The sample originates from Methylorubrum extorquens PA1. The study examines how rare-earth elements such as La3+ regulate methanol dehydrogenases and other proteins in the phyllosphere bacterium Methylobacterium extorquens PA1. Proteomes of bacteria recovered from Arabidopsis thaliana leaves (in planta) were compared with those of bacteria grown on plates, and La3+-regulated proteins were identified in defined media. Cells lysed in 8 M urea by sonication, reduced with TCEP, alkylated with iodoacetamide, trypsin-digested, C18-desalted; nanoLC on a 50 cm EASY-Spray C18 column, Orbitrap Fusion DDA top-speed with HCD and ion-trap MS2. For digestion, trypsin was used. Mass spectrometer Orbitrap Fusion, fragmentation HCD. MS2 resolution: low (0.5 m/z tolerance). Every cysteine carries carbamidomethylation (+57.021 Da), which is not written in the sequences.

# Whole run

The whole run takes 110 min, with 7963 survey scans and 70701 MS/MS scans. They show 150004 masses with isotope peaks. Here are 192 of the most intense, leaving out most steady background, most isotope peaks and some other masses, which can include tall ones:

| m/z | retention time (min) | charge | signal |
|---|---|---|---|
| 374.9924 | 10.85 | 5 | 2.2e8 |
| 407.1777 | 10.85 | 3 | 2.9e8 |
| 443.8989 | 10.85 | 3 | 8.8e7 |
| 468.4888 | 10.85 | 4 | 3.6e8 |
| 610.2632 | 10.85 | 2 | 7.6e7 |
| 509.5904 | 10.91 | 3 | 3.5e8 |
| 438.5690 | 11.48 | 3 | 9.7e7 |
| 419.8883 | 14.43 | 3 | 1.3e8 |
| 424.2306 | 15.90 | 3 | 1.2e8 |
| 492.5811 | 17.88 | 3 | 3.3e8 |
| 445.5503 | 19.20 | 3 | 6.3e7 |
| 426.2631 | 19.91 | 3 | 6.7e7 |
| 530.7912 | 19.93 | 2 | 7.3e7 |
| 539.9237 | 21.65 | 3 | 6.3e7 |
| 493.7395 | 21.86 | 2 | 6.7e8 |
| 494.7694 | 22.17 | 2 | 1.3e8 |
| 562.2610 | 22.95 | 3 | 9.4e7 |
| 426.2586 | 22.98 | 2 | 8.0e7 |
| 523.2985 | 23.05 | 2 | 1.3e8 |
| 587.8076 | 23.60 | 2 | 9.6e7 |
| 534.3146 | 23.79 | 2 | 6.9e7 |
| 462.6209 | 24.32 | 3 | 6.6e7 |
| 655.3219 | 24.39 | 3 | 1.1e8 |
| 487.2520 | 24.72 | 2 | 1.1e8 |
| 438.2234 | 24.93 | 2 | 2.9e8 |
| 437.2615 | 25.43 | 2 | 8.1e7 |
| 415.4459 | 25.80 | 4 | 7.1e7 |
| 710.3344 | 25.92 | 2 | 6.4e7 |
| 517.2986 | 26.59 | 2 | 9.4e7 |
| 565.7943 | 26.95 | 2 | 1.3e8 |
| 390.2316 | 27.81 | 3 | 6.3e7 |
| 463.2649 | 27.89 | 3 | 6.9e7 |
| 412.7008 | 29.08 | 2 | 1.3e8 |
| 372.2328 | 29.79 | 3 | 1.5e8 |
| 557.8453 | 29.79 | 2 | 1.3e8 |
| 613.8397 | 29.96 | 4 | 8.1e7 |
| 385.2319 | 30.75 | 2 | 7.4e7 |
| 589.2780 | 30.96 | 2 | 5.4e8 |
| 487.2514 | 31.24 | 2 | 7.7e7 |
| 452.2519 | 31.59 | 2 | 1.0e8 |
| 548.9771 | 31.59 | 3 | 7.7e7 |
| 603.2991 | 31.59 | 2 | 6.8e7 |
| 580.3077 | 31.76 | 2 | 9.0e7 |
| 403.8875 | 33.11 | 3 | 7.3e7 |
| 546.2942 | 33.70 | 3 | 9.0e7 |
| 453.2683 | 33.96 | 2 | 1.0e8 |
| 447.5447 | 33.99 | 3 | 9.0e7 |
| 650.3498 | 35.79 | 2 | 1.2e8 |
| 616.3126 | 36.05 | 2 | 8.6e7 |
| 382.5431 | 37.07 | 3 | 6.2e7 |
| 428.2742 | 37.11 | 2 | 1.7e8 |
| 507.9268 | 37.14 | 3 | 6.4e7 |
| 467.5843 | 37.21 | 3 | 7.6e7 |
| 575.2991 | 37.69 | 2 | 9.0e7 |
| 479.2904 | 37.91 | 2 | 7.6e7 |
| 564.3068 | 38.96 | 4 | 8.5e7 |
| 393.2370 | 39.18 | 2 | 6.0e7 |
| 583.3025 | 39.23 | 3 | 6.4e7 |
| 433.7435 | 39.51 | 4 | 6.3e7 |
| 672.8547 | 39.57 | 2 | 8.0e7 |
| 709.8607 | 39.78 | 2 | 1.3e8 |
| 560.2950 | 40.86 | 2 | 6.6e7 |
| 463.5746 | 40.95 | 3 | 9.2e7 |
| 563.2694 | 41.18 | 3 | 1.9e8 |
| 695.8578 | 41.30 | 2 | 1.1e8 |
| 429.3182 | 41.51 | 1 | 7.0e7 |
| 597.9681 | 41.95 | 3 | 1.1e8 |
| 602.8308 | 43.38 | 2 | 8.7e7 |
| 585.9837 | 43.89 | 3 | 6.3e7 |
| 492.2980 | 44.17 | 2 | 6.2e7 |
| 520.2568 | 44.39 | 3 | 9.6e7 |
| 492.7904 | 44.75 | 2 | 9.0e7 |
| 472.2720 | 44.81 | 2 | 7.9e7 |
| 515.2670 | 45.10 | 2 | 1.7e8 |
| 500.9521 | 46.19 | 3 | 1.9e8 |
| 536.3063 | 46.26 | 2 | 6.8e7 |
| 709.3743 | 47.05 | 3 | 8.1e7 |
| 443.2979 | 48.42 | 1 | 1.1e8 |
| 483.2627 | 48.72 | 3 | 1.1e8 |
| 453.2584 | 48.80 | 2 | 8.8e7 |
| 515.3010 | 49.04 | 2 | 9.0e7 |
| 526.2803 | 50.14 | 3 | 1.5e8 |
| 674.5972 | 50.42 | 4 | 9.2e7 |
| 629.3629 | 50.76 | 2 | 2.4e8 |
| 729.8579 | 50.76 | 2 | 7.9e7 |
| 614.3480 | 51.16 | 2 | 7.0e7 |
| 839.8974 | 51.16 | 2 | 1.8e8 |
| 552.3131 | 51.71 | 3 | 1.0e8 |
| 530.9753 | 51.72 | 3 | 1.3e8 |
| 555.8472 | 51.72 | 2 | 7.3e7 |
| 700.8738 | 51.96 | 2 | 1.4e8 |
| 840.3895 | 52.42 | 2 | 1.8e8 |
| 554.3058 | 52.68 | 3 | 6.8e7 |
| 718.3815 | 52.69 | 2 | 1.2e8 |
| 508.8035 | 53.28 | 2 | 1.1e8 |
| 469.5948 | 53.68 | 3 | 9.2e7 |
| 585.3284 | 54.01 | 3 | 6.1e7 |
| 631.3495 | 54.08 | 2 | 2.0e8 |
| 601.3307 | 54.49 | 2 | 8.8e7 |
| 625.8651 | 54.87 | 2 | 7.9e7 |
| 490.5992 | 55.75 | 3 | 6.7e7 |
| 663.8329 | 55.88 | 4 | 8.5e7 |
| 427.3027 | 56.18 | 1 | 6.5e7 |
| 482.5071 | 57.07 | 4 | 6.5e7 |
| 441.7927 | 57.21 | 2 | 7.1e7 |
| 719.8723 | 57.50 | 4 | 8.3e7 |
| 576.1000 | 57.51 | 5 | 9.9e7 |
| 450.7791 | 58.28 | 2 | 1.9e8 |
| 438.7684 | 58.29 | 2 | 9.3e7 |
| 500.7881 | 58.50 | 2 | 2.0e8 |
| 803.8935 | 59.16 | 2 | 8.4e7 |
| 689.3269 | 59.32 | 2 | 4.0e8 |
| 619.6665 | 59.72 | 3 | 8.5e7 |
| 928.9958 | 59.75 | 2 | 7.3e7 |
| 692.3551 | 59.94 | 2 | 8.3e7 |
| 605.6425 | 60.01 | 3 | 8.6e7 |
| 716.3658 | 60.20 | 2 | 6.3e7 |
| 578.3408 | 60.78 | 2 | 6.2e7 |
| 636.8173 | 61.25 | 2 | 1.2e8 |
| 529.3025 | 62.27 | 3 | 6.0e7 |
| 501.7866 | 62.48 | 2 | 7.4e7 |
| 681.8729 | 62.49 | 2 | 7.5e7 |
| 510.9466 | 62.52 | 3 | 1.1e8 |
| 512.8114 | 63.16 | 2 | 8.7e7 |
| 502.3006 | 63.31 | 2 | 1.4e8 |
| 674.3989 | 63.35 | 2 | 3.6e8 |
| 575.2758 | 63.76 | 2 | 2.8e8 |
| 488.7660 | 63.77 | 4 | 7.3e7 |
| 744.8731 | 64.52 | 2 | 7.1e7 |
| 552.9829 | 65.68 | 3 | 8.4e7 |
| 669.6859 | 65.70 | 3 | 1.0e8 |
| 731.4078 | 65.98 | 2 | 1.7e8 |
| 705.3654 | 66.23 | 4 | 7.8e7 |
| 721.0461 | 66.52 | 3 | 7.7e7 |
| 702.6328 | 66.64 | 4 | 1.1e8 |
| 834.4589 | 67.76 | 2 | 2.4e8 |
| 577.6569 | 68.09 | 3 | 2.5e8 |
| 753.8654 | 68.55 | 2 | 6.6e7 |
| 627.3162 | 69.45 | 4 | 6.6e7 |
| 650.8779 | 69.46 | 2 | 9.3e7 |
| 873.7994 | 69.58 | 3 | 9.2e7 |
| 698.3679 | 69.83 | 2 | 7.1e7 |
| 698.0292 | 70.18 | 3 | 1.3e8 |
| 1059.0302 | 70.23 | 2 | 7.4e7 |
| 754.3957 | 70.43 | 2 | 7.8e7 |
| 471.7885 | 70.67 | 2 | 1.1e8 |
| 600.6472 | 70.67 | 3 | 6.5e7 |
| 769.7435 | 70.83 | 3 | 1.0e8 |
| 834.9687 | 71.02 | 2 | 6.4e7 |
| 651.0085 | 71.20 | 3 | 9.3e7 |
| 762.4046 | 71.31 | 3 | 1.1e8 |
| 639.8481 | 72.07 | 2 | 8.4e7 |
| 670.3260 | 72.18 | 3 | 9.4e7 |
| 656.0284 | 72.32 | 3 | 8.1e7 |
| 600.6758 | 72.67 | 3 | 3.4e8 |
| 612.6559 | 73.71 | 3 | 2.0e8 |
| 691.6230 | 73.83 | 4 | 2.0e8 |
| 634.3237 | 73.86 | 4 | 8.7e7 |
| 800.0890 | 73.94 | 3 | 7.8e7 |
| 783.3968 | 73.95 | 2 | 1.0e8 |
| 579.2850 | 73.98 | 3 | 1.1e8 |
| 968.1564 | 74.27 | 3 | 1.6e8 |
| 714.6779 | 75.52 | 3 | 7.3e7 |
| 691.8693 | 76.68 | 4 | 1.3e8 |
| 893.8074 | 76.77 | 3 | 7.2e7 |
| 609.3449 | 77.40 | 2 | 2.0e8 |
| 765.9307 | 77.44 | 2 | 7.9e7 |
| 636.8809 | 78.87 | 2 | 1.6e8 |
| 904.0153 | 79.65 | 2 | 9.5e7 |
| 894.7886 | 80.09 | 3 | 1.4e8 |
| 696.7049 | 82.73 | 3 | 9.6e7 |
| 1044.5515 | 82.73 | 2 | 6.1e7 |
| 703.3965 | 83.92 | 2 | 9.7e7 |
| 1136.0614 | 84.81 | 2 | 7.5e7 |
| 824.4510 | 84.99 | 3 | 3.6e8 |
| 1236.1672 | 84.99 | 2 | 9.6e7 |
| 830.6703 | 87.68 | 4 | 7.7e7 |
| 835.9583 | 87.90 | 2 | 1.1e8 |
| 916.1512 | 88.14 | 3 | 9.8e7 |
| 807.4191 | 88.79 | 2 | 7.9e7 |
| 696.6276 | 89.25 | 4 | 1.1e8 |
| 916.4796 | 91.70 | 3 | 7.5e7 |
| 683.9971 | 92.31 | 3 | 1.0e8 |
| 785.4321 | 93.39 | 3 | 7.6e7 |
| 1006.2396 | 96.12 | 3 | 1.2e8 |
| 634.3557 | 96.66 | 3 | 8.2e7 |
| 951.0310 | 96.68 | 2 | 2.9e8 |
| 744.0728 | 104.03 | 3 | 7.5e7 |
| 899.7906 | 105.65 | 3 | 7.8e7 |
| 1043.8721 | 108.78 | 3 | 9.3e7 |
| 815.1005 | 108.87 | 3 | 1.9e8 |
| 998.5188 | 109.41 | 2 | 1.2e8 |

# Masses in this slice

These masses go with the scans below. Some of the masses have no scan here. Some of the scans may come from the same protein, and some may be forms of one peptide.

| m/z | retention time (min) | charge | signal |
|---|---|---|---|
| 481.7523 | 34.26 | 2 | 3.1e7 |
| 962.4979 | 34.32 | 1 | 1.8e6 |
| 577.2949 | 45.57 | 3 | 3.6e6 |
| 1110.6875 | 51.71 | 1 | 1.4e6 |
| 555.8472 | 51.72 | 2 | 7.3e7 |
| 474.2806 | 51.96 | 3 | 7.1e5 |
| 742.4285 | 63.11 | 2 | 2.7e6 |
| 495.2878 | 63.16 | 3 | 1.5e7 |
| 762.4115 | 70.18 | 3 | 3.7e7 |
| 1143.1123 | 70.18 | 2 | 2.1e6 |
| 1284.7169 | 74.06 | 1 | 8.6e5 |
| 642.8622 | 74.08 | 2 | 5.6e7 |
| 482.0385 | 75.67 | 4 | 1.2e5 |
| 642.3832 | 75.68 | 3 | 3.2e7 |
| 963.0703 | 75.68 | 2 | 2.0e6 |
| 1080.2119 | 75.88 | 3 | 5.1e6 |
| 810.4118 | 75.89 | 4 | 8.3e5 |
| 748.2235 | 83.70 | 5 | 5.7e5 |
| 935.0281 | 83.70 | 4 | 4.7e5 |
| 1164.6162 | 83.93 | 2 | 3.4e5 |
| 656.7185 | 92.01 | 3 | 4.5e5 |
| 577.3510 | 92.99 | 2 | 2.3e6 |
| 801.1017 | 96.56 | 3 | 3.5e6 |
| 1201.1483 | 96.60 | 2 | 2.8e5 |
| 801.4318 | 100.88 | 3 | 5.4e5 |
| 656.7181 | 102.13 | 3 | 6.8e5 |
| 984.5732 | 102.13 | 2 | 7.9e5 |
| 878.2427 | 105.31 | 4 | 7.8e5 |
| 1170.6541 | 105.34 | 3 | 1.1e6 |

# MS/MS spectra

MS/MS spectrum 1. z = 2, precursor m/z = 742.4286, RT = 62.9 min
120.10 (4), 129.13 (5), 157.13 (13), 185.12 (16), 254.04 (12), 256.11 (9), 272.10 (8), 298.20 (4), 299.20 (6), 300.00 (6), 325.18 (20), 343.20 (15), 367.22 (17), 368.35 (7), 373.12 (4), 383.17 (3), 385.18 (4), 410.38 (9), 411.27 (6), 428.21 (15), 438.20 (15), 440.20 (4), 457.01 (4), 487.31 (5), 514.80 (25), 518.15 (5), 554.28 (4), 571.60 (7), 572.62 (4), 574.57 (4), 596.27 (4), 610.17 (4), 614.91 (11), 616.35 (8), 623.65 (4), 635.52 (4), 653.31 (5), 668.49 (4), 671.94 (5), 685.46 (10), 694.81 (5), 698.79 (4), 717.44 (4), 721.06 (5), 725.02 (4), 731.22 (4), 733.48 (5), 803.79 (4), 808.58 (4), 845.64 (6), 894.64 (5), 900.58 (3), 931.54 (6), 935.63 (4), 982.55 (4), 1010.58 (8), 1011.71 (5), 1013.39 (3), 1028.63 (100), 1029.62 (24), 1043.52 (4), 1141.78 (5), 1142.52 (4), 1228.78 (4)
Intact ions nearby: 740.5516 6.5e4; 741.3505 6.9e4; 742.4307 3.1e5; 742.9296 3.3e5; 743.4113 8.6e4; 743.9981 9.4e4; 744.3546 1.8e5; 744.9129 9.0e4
What each peak is: y9 (1028.63); y9^2+ (514.80); y9 isotope (1029.62); b4-H2O (325.18); b2 (185.12); a5 (428.21); b4 (343.20); b5-H2O (438.20); a2 (157.13); y11^2+ (614.91); b3 (256.11); y5 (616.35); y9-H2O (1010.58); y8 (931.54); y9-H2O isotope (1011.71); parent-H2O^2+ (733.48); y4 (487.31); y1-H2O (129.13); y10 (1141.78); y11 (1228.78)
Hits:
1. ALASLPSLDELRAK	near certain, 99%
Protein: Large ribosomal subunit protein uL10 (rplJ, A9W8N6, Methylorubrum extorquens)

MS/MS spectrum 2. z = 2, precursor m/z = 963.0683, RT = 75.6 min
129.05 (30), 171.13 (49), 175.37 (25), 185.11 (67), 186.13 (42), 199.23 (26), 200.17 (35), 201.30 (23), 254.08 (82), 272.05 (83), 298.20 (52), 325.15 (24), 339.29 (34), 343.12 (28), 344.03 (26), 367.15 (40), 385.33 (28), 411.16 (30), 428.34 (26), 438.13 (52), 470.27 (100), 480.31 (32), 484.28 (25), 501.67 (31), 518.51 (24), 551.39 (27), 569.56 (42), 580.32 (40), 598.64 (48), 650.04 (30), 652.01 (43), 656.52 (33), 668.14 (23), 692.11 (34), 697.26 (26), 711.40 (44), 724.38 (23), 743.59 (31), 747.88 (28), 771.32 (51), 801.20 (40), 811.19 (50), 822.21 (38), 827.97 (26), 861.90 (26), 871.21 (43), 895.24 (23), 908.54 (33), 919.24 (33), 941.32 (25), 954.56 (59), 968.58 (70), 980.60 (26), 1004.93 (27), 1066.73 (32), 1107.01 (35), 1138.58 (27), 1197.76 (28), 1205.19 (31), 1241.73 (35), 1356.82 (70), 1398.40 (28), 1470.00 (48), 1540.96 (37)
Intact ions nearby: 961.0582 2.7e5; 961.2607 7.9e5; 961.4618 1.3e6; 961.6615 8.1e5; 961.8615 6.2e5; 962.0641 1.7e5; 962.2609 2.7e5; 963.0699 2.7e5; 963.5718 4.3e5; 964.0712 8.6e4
What each peak is: y4 (470.27); b3 (272.05); b3-H2O (254.08); y9 (968.58); y13 (1356.82); b2 (185.11); y15^2+ (771.32); y14 (1470.00); y5 (598.64); y6 (711.40); y17^2+ (871.21); b6 (569.56); y5-H2O (580.32); b4-H2O (367.15); y15 (1540.96); y12 (1241.73); y1-H2O (129.05); b4 (385.33); b6-H2O (551.39); a5 (428.34); y16^2+ (827.97); b8-NH3 (724.38)
Hits:
1. LASIALDGTDVASIKPLLK	near certain, 99%
Protein: Large ribosomal subunit protein uL10 (rplJ, A9W8N6, Methylorubrum extorquens)

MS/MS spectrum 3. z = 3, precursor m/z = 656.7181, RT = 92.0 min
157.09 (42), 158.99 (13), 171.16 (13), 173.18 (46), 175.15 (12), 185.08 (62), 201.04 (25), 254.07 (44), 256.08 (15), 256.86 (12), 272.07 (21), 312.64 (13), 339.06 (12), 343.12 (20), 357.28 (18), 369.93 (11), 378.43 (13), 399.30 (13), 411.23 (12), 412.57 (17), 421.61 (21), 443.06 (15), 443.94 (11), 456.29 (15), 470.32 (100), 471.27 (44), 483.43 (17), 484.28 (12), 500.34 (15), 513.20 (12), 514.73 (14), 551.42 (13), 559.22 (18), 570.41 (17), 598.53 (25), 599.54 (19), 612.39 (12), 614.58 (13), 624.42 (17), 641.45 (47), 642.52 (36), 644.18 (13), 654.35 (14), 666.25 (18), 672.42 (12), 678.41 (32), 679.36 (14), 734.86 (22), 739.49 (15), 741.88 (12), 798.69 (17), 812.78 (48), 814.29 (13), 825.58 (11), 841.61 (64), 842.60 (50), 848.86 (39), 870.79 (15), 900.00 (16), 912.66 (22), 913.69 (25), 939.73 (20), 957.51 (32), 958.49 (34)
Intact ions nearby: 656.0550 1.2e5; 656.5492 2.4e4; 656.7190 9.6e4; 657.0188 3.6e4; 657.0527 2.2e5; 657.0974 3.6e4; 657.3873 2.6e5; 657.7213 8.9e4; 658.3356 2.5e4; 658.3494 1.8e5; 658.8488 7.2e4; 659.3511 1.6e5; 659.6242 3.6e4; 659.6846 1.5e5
Relative to scan 2, this peptide measures about 43.01 Da heavier. Shared peaks include scan 2's b2 and y4. Moved by the same mass: that scan's y5 to 641.45.
What each peak is: y4 (470.32); y7 (841.61); b2 (185.08); y5 (641.45); a2 (157.09); y16^2+ (848.86); b10 (957.51); y8 (912.66); a4 (357.28); y5-NH3 (624.42); b16^2+ (798.69); b5 (456.29); b6-H2O (551.42); y11^2+ (614.58)
Hits:
1. LASIALDGTDVASIK[Carbamyl]PLLK	likely, 70%
2. LASIALDGTDVASIKPLLK[Carbamyl]	long shot, 15%
Protein: Large ribosomal subunit protein uL10 (rplJ, A9W8N6, Methylorubrum extorquens)

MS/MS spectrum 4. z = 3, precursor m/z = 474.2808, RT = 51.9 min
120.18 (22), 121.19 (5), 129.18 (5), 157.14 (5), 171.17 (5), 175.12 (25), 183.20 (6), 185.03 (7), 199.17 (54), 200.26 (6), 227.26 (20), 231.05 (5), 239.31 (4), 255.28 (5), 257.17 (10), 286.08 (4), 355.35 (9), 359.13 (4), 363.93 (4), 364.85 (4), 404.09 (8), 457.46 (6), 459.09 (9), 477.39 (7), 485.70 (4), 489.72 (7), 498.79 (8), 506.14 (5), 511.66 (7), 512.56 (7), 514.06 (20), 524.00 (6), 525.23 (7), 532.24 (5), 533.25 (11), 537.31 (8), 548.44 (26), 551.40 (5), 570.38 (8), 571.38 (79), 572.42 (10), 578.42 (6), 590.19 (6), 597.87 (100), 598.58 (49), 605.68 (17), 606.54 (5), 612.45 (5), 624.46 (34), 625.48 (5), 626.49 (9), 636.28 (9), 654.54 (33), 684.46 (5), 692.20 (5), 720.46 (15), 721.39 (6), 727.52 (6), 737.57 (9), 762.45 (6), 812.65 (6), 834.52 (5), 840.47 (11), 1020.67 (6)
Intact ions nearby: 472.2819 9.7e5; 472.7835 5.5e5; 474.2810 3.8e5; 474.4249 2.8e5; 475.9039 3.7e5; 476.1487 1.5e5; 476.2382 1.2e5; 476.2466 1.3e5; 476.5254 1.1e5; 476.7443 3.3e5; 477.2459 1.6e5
What each peak is: y11^2+ (597.87); y5 (571.38); a2 (199.17); y12^2+ (654.54); y10^2+ (548.44); y1 (175.12); b2 (227.26); y8 (840.47); y5 isotope (572.42); y9^2+ (498.79); y1-H2O (157.14)
Hits:
1. LLVVRPGDPLADR	near certain, 99%
Protein: S-adenosylmethionine:tRNA ribosyltransferase-isomerase (queA, A9VX03, Methylorubrum extorquens)

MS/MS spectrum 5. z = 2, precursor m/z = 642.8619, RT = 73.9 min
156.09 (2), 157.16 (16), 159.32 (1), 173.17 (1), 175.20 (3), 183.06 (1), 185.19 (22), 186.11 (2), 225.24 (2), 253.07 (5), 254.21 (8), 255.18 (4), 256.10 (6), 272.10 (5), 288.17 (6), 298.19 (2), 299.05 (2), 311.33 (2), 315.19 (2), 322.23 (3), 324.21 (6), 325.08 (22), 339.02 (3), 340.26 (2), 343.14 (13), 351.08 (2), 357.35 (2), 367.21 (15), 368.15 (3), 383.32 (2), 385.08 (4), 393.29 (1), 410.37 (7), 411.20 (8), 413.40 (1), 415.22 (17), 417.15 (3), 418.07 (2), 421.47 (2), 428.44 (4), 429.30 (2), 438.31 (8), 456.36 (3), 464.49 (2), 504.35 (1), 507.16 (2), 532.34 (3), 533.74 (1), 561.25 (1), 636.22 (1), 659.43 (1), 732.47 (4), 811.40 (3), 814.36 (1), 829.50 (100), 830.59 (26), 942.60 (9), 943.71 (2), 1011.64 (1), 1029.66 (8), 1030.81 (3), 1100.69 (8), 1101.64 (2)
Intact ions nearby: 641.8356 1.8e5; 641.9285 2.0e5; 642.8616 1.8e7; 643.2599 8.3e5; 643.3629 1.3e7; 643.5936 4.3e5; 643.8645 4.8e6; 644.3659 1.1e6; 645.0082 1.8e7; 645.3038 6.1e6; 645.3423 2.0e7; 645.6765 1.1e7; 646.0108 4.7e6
Against scan 1, this peptide measures about 199.13 Da lighter. Shared peaks include that scan's b2, b3 and b4. Shifted by that mass, divided by the ion's charge: that scan's y4 to 288.17 (y2 here), y8 to 732.47 (y6 here), y9 to 829.50 (y7 here), y9^2+ to 415.22 (y7^2+ here), y10 to 942.60 (y8 here).
What each peak is: y7 (829.50); y7 isotope (830.59); b2 (185.19); y7^2+ (415.22); a2 or y1-H2O (157.16); b4 (343.14); y8 (942.60); y9 (1029.66); y10 (1100.69); b5-H2O (438.31); y2 (288.17); b3 (256.10); y6 (732.47); a5 (428.44); y7-H2O (811.40); y9 isotope (1030.81); b5 (456.36); y1 (175.20); y4 (532.34); a4 (315.19); y10 isotope (1101.64); y8 isotope (943.71)
Hits:
1. ALASLPSLDELR	near certain, 99%
Protein: Large ribosomal subunit protein uL10 (rplJ, A9W8N6, Methylorubrum extorquens)

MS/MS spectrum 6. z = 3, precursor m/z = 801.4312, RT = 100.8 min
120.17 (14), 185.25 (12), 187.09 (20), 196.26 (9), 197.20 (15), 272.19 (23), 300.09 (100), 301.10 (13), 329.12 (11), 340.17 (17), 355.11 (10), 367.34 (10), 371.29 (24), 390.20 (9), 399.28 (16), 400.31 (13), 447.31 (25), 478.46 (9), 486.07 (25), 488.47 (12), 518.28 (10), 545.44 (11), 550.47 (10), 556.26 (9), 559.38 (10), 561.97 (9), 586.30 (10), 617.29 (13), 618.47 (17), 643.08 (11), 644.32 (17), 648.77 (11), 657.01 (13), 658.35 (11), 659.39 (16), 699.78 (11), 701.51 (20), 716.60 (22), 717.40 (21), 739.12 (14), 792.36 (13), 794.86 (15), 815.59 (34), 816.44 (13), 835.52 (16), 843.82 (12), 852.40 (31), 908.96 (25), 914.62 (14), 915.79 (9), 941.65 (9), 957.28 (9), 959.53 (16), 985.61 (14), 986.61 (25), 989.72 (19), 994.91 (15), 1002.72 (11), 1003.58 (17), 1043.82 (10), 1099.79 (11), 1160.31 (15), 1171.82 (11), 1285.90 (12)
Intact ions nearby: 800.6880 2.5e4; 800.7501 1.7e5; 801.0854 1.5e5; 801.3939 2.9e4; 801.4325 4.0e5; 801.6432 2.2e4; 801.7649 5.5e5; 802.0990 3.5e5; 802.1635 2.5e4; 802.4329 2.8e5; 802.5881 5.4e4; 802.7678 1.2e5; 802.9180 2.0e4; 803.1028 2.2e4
What each peak is: b3 (300.09); y7 (815.59); y16^2+ (852.40); y17^2+ (908.96); y3 (447.31); a4 (371.29); a3 (272.19); y6 (716.60); b2 (187.09); b4 (399.28); y15^2+ or b16^2+ (794.86); y8 (914.62); Imm-F (120.17); y9 (985.61); y5 (617.29); y7 isotope (816.44); y12 (1285.90); y11 (1171.82); y19^2+ (1002.72); b11^2+ or a6 (559.38); y11^2+ (586.30); y4 (518.28); y8 isotope (915.79); y13^3+ (478.46)
Hits:
1. ADLVSTLNGVFNAN[Deamidated]AVVVVAHYK	toss-up, 50%
2. ADLVSTLNGVFN[Deamidated]ANAVVVVAHYK	long shot, 25%
3. ADLVSTLN[Deamidated]GVFNANAVVVVAHYK	long shot, 10%
Protein: Large ribosomal subunit protein uL10 (rplJ, A9W8N6, Methylorubrum extorquens), if the peptide is right

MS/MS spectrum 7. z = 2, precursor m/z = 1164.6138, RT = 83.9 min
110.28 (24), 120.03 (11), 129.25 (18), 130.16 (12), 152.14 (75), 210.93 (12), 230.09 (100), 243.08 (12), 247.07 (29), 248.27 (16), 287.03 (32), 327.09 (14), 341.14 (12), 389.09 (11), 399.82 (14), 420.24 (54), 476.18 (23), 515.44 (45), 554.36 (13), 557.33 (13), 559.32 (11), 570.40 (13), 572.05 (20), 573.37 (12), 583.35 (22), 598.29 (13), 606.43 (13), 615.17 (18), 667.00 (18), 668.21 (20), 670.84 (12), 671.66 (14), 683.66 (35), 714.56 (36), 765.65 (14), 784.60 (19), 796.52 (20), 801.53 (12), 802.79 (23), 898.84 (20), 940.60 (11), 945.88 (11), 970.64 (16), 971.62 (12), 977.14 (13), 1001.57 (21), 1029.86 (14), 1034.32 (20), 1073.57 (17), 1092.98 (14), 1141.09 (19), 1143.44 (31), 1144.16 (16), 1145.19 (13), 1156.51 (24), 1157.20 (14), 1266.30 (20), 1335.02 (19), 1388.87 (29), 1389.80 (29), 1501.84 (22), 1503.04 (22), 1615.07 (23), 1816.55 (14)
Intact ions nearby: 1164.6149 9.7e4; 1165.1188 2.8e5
What each peak is: none
Hits: not identified

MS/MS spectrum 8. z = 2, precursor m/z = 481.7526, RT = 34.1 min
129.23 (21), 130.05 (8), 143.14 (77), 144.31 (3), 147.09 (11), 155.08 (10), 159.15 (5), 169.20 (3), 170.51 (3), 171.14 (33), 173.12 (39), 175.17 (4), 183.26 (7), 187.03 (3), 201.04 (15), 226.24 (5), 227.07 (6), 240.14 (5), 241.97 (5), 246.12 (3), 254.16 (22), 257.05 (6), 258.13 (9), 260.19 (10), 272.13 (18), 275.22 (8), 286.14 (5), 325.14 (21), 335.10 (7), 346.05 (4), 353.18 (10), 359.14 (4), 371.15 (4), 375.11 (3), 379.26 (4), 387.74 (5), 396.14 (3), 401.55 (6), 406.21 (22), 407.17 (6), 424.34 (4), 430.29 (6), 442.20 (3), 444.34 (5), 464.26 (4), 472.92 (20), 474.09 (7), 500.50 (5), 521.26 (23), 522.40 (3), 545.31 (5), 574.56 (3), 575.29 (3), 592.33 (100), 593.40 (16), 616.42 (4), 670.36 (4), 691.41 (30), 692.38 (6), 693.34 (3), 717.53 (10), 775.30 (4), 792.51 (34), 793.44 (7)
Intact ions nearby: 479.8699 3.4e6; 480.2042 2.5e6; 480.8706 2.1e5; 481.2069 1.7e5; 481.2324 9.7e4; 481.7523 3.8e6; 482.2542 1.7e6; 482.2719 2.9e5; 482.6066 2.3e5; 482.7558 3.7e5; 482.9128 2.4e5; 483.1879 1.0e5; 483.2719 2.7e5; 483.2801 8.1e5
What each peak is: y5 (592.33); a2 (143.14); y7 (792.51); b2 (171.14); y6 (691.41); y4 (521.26); b3-H2O (254.16); y3 (406.21); parent-H2O^2+ (472.92); b3 (272.13); y5 isotope (593.40); y1 (147.09); b4-H2O (353.18); y2-NH3 (258.13); y2 (275.22); y7 isotope (793.44); y6 isotope (692.38); y3 isotope (407.17); b5-H2O (424.34); b7-H2O (670.36); y5-NH3 (575.29); y4 isotope (522.40); b5 (442.20)
Hits:
1. GLTVADMQK	near certain, 99%
Protein: Large ribosomal subunit protein uL10 (rplJ, A9W8N6, Methylorubrum extorquens)

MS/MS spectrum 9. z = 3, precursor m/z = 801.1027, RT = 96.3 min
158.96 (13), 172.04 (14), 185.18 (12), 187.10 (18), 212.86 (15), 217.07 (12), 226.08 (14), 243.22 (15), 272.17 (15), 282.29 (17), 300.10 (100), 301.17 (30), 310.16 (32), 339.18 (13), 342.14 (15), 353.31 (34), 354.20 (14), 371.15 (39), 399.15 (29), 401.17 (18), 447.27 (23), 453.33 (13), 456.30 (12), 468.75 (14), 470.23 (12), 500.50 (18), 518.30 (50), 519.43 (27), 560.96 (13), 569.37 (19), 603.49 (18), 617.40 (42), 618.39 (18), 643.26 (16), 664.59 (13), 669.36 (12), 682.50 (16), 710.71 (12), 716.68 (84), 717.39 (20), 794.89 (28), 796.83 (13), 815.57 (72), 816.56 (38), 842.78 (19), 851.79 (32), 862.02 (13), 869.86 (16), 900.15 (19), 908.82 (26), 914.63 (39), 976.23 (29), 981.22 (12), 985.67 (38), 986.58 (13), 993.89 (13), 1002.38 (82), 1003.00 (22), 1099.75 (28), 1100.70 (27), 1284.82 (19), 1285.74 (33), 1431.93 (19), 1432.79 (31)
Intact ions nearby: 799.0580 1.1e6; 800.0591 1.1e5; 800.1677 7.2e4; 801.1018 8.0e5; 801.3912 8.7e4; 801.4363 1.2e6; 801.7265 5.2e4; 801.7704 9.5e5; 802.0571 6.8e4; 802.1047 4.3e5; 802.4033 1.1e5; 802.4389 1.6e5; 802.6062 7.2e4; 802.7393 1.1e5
What each peak is: b3 (300.10); y13^2+ (716.68); y19^2+ (1002.38); y7 (815.57); y4 (518.30); y5 (617.40); y8 (914.63); y9 (985.67); y7 isotope (816.56); y16^2+ (851.79); y2 (310.16); y10 (1099.75); y3 (447.27); y13 (1431.93); y12 (1284.82); b6-H2O (569.37); y5 isotope (618.39); b2 (187.10); b3-H2O (282.29); y12^2+ or b13-H2O^2+ (643.26); b7-H2O (682.50); a3 (272.17); y9 isotope (986.58)
Hits:
1. ADLVSTLNGVFNANAVVVVAHYK	near certain, 99%
Protein: Large ribosomal subunit protein uL10 (rplJ, A9W8N6, Methylorubrum extorquens)

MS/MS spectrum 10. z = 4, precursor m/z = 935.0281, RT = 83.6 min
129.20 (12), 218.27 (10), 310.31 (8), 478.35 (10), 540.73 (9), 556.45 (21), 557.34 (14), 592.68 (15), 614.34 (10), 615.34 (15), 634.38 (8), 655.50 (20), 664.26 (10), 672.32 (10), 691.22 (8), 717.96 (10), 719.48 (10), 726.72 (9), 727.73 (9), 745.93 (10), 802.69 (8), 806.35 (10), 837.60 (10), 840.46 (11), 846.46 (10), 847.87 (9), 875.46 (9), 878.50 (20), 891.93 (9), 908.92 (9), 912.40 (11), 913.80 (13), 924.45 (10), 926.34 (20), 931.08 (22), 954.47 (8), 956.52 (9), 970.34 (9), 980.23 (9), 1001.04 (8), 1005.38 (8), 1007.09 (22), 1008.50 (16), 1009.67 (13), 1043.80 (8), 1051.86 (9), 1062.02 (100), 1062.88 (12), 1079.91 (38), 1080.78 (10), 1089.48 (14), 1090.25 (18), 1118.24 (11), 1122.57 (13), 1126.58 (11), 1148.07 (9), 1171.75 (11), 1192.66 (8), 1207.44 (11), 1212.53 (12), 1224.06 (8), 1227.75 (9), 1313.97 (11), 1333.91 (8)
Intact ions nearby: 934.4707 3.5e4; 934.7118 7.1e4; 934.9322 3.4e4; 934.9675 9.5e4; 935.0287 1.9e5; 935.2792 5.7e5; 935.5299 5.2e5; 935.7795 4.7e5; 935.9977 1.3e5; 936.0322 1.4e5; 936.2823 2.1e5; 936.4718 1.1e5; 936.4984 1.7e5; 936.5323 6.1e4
What each peak is: y11 (1079.91); y6 (556.45); b6 (655.50); y10 (1008.50); b21^2+ (1089.48); y1-H2O (129.20); b18^2+ (912.40); b13^2+ (664.26); b12^2+ (614.34); y11 isotope (1080.78); y2 (218.27); b21^3+ or b7 (726.72); b12 (1227.75); b9 (954.47); y12 (1192.66)
Hits:
1. NRLASIALDGTDVASIKPLLKGPTLLAYSSDPVAAAK	very likely, 90%
Protein: Large ribosomal subunit protein uL10 (rplJ, A9W8N6, Methylorubrum extorquens)

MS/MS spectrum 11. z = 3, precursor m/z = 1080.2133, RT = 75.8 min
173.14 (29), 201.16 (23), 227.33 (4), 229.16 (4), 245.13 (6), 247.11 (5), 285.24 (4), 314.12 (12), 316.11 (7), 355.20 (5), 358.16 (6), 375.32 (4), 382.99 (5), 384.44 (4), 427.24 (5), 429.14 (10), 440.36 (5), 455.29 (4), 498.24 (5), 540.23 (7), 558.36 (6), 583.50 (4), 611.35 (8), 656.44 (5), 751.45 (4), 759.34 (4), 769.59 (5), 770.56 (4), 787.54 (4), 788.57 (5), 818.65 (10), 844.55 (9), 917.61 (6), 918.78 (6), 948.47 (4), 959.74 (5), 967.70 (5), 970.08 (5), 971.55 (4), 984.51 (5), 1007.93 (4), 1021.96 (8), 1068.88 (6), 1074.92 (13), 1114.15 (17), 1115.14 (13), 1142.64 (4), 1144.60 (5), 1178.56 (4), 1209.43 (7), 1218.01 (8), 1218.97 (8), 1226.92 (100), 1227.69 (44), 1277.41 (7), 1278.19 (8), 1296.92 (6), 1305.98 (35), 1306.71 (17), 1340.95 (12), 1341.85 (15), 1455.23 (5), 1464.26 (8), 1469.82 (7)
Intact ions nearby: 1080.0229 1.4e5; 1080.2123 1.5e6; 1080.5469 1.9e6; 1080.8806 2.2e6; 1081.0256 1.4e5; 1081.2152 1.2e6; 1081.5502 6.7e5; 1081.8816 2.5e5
What each peak is: y22^2+ (1226.92); y24^2+ (1305.98); a2 (173.14); b2 (201.16); y20^2+ (1114.15); y12 or y25^2+ (1340.95); b3 (314.12); b4 (429.14); y7 (844.55); b6-H2O (611.35); y23^2+ (1277.41); b5-H2O (540.23); b5 (558.36); y8 (959.74); y10 (1144.60); b8 (787.54)
Hits:
1. SILDEAGTPQGQTQQTDKPVNADNLLDTLR	very likely, 90%
Protein: Protein-export membrane protein SecG (secG, A0AAX3WHA4, Methylorubrum extorquens)

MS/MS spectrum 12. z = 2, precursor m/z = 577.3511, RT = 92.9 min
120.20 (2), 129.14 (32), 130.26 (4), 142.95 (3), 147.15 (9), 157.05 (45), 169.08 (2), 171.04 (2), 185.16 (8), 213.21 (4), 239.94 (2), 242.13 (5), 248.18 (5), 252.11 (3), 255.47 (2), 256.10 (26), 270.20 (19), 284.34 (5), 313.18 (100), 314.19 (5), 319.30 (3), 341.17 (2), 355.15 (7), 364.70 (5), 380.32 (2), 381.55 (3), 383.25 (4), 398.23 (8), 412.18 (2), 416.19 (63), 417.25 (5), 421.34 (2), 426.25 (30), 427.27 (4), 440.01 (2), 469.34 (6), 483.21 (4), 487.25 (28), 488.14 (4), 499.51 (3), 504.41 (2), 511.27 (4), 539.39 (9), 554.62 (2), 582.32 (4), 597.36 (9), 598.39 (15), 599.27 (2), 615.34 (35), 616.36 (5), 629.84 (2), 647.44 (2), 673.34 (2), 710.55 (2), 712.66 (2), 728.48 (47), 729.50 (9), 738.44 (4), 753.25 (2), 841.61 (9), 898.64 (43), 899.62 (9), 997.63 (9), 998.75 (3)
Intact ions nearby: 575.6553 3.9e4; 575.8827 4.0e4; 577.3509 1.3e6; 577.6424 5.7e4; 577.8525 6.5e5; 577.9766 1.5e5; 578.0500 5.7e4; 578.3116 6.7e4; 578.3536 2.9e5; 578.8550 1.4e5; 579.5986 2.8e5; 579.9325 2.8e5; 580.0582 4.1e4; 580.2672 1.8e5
What each peak is: b3 (313.18); y4 (416.19); y7 (728.48); b1 (157.05); y9 (898.64); y6 (615.34); a1 (129.14); b4 (426.25); y5 (487.25); b2 (256.10); y6-NH3 (598.39); y6-H2O (597.36); y10 (997.63); y8 (841.61); y1 (147.15); y7 isotope (729.50); b5 (539.39); y9 isotope (899.62); y5-H2O (469.34); y6 isotope (616.36); y4 isotope (417.25); y7^2+ (364.70); y2 (248.18); b7 (738.44); b4 isotope (427.27); y5 isotope (488.14); y10 isotope (998.75); y3 (319.30); y6-NH3 isotope (599.27); y8^2+ (421.34)
Hits:
1. [Carbamyl]-LVGLIQAPATK	very likely, 90%
Protein: Large ribosomal subunit protein uL10 (rplJ, A9W8N6, Methylorubrum extorquens)

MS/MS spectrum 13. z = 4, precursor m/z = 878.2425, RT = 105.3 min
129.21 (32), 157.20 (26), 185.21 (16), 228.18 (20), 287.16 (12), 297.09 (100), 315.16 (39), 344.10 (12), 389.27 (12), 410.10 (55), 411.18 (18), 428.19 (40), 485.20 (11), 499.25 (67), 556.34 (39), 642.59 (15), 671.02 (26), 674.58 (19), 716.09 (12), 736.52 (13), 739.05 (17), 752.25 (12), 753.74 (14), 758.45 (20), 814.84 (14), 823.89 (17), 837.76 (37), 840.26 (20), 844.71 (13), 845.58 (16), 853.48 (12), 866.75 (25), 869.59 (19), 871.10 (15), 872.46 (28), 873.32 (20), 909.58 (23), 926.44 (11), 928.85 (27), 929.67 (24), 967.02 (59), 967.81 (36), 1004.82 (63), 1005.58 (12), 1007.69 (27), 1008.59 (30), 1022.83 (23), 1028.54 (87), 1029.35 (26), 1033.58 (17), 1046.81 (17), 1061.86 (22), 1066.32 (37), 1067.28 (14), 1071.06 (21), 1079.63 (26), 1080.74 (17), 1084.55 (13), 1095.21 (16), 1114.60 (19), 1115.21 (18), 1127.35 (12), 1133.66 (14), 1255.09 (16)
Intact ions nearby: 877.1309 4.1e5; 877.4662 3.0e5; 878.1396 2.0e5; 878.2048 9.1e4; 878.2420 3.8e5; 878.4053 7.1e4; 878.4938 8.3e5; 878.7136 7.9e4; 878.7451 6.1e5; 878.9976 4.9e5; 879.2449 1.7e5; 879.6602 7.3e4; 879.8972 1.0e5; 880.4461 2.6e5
Relative to scan 10, this peptide measures about 227.14 Da lighter. Shared peaks include that scan's y6, y10 and y11. Shifted by that mass: scan 10's b6 to 428.19 (b4 here).
What each peak is: b3-H2O (297.09); y31^3+ (1028.54); b5 (499.25); b4 (428.19); b3 (315.16); y6 (556.34); y32^3+ (1066.32); y25^3+ (837.76); a1 or y1-H2O (129.21); y10 (1008.59); y28^3+ (928.85); b1 (157.20); y11 (1079.63); y21^2+ (1071.06); y8 (758.45); b2 (228.18); y11 isotope (1080.74); y9 (845.58); a3 (287.16); y22^2+ (1127.35)
Hits:
1. [Carbamyl]-LASIALDGTDVASIKPLLKGPTLLAYSSDPVAAAK	very likely, 90%
Protein: Large ribosomal subunit protein uL10 (rplJ, A9W8N6, Methylorubrum extorquens)

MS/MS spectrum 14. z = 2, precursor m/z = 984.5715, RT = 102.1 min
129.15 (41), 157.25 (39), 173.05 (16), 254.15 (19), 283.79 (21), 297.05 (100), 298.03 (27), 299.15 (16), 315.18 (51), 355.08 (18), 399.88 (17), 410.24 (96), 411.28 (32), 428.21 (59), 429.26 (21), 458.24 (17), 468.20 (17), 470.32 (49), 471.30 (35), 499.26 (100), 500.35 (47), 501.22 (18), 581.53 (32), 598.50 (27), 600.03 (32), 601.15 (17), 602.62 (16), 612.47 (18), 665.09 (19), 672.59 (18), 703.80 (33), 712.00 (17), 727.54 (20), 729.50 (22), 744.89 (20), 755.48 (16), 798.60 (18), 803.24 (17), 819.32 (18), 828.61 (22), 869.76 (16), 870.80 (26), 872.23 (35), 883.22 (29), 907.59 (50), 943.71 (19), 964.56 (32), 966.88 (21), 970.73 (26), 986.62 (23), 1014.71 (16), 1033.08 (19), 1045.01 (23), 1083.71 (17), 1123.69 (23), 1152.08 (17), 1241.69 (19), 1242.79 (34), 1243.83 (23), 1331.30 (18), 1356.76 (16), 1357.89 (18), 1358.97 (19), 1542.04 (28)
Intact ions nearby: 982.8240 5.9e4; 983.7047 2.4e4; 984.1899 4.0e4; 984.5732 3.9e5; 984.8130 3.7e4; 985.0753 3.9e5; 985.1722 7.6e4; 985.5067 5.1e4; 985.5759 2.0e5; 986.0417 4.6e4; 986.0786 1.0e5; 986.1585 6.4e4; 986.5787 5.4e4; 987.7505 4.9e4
Against scan 2, the neutral mass is about 43.01 Da heavier. Recurring here: scan 2's y4, y5, y12 and y13. Shifted by that mass: that scan's b3 to 315.18, b4 to 428.21, b6 to 612.47.
What each peak is: b5 (499.26); b4-H2O (410.24); b4 (428.21); b3 (315.18); y4 (470.32); a1 (129.15); b1 (157.25); b4-H2O isotope (411.28); y5 (598.50); b4 isotope (429.26); b7 (727.54); y12 (1241.69); y7 (798.60); b6 (612.47); y10 (1083.71); y13 (1356.76)
Hits:
1. [Carbamyl]-LASIALDGTDVASIKPLLK	very likely, 90%
Protein: Large ribosomal subunit protein uL10 (rplJ, A9W8N6, Methylorubrum extorquens)

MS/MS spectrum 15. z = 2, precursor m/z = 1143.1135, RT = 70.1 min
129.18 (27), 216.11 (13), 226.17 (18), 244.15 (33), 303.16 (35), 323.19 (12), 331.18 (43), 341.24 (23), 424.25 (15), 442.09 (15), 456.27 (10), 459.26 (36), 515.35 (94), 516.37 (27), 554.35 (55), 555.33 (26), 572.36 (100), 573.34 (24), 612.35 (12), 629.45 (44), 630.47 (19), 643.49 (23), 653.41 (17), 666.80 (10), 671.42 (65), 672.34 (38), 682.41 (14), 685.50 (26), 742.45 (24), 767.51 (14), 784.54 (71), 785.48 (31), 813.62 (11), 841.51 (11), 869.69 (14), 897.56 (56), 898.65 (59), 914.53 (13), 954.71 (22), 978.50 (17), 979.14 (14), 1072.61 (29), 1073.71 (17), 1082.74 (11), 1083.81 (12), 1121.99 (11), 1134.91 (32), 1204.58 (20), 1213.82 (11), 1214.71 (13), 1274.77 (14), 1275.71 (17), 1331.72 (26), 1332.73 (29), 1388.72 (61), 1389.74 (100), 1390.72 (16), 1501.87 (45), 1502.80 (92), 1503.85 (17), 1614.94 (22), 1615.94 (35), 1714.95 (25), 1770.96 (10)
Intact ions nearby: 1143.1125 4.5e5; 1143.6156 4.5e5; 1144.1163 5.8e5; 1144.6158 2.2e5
What each peak is: b5 (572.36); y5 (515.35); b7 (784.54); b6 (671.42); y15 (1388.72); b8 (897.56); b5-H2O (554.35); y16 (1501.87); y6 (629.45); b3 (331.18); b4 (459.26); a3 or y3 (303.16); b7 isotope (785.48); y11 (1072.61); y1-H2O (129.18); y5 isotope (516.37); y14 (1331.72); b5 isotope (573.34); y7 (742.45); a6 (643.49); y17 (1614.94); b9 (954.71); y6 isotope (630.47); b6-H2O (653.41); y11 isotope (1073.71); y13 (1274.77); a8 (869.69); b7-NH3 (767.51); y9 (914.53); b2 (216.11); y6-NH3 (612.35); y22-H2O^2+ (1083.81); y8 (813.62); b11 (1082.74); b12 (1213.82); b18 (1770.96)
Hits:
1. TNDKLVILGGAMGTTALNPDGVK	near certain, 99%
Protein: Large ribosomal subunit protein uL10 (rplJ, A9W8N6, Methylorubrum extorquens)

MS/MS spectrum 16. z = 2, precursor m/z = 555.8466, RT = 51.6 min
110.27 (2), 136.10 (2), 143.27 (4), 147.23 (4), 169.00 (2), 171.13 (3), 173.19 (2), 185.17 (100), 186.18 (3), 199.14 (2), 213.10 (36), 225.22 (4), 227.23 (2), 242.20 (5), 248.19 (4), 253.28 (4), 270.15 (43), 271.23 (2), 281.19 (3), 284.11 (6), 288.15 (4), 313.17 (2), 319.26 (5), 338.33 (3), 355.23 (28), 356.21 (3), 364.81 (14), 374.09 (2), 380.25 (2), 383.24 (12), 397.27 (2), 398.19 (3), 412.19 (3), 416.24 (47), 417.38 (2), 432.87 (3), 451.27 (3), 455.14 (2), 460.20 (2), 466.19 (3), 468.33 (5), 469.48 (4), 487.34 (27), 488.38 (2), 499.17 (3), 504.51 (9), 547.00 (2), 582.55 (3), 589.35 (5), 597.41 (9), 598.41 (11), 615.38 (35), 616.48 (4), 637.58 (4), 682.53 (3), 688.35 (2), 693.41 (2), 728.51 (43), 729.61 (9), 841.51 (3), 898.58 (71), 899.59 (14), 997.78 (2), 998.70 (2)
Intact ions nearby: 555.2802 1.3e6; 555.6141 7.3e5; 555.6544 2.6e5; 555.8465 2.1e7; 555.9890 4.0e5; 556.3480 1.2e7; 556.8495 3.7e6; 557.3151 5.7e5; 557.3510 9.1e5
Against scan 12, this peptide measures about 43.01 Da lighter. Recurring here: that scan's y3, y4, y5, y6, y7, y7^2+, y8 and y9. Shifted by that mass: that scan's b2 to 213.10, b3 to 270.15, b4 to 383.24.
What each peak is: a2 (185.17); y9 (898.58); y4 (416.24); y7 (728.51); b3 (270.15); b2 (213.10); y6 (615.38); a4 (355.23); y5 (487.34); y9 isotope (899.59); y7^2+ (364.81); b4 (383.24); y6-NH3 (598.41); y7 isotope (729.61); y6-H2O (597.41); a3 (242.20); y3 (319.26); y2 (248.19); y6 isotope (616.48); y1 (147.23); y4-H2O (398.19); y8 (841.51); y4 isotope (417.38); y5 isotope (488.38)
Hits:
1. LVGLIQAPATK	near certain, 99%
Protein: Large ribosomal subunit protein uL10 (rplJ, A9W8N6, Methylorubrum extorquens)

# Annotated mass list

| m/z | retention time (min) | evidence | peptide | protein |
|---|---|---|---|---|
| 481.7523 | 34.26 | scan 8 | GLTVADMQK | rplJ |
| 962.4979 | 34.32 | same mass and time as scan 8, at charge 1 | GLTVADMQK | rplJ |
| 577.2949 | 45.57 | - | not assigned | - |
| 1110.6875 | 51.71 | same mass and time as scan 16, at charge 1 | LVGLIQAPATK | rplJ |
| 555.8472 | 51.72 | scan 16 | LVGLIQAPATK | rplJ |
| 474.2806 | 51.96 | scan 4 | LLVVRPGDPLADR | queA |
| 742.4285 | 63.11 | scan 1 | ALASLPSLDELRAK | rplJ |
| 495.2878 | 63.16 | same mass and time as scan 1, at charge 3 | ALASLPSLDELRAK | rplJ |
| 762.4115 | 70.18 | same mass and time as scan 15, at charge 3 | TNDKLVILGGAMGTTALNPDGVK | rplJ |
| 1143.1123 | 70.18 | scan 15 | TNDKLVILGGAMGTTALNPDGVK | rplJ |
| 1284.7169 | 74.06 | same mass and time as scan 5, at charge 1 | ALASLPSLDELR | rplJ |
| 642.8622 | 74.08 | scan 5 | ALASLPSLDELR | rplJ |
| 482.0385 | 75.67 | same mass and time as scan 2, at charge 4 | LASIALDGTDVASIKPLLK | rplJ |
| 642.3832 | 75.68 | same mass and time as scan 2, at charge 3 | LASIALDGTDVASIKPLLK | rplJ |
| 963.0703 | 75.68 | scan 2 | LASIALDGTDVASIKPLLK | rplJ |
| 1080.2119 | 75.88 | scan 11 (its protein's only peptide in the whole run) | SILDEAGTPQGQTQQTDKPVNADNLLDTLR | secG (rests on one peptide) |
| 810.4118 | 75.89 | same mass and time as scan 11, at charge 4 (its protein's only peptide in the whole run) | SILDEAGTPQGQTQQTDKPVNADNLLDTLR | secG (rests on one peptide) |
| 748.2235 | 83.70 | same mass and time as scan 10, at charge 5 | NRLASIALDGTDVASIKPLLKGPTLLAYSSDPVAAAK | rplJ |
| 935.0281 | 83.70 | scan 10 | NRLASIALDGTDVASIKPLLKGPTLLAYSSDPVAAAK | rplJ |
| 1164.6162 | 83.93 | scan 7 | not assigned | - |
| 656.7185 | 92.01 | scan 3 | LASIALDGTDVASIK[Carbamyl]PLLK (site uncertain) | rplJ |
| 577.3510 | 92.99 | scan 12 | [Carbamyl]-LVGLIQAPATK | rplJ |
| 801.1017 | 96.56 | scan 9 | ADLVSTLNGVFNANAVVVVAHYK | rplJ |
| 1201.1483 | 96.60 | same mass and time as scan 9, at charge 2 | ADLVSTLNGVFNANAVVVVAHYK | rplJ |
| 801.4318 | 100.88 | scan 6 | ADLVSTLNGVFNAN[Deamidated]AVVVVAHYK (only a guess) | rplJ, if the peptide is right |
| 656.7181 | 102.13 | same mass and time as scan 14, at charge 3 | [Carbamyl]-LASIALDGTDVASIKPLLK | rplJ |
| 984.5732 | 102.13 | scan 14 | [Carbamyl]-LASIALDGTDVASIKPLLK | rplJ |
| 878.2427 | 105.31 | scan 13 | [Carbamyl]-LASIALDGTDVASIKPLLKGPTLLAYSSDPVAAAK | rplJ |
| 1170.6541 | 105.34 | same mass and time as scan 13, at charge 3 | [Carbamyl]-LASIALDGTDVASIKPLLKGPTLLAYSSDPVAAAK | rplJ |

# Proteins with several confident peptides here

- Scans 1, 2, 3, 5, 8, 9, 10, 12, 13, 14, 15 and 16: 9 peptides of Large ribosomal subunit protein uL10 (rplJ, A9W8N6, Methylorubrum extorquens). These scans cover residues 7-38, 55-91 and 99-146 of its 172 residues. Scan 6 may belong here too.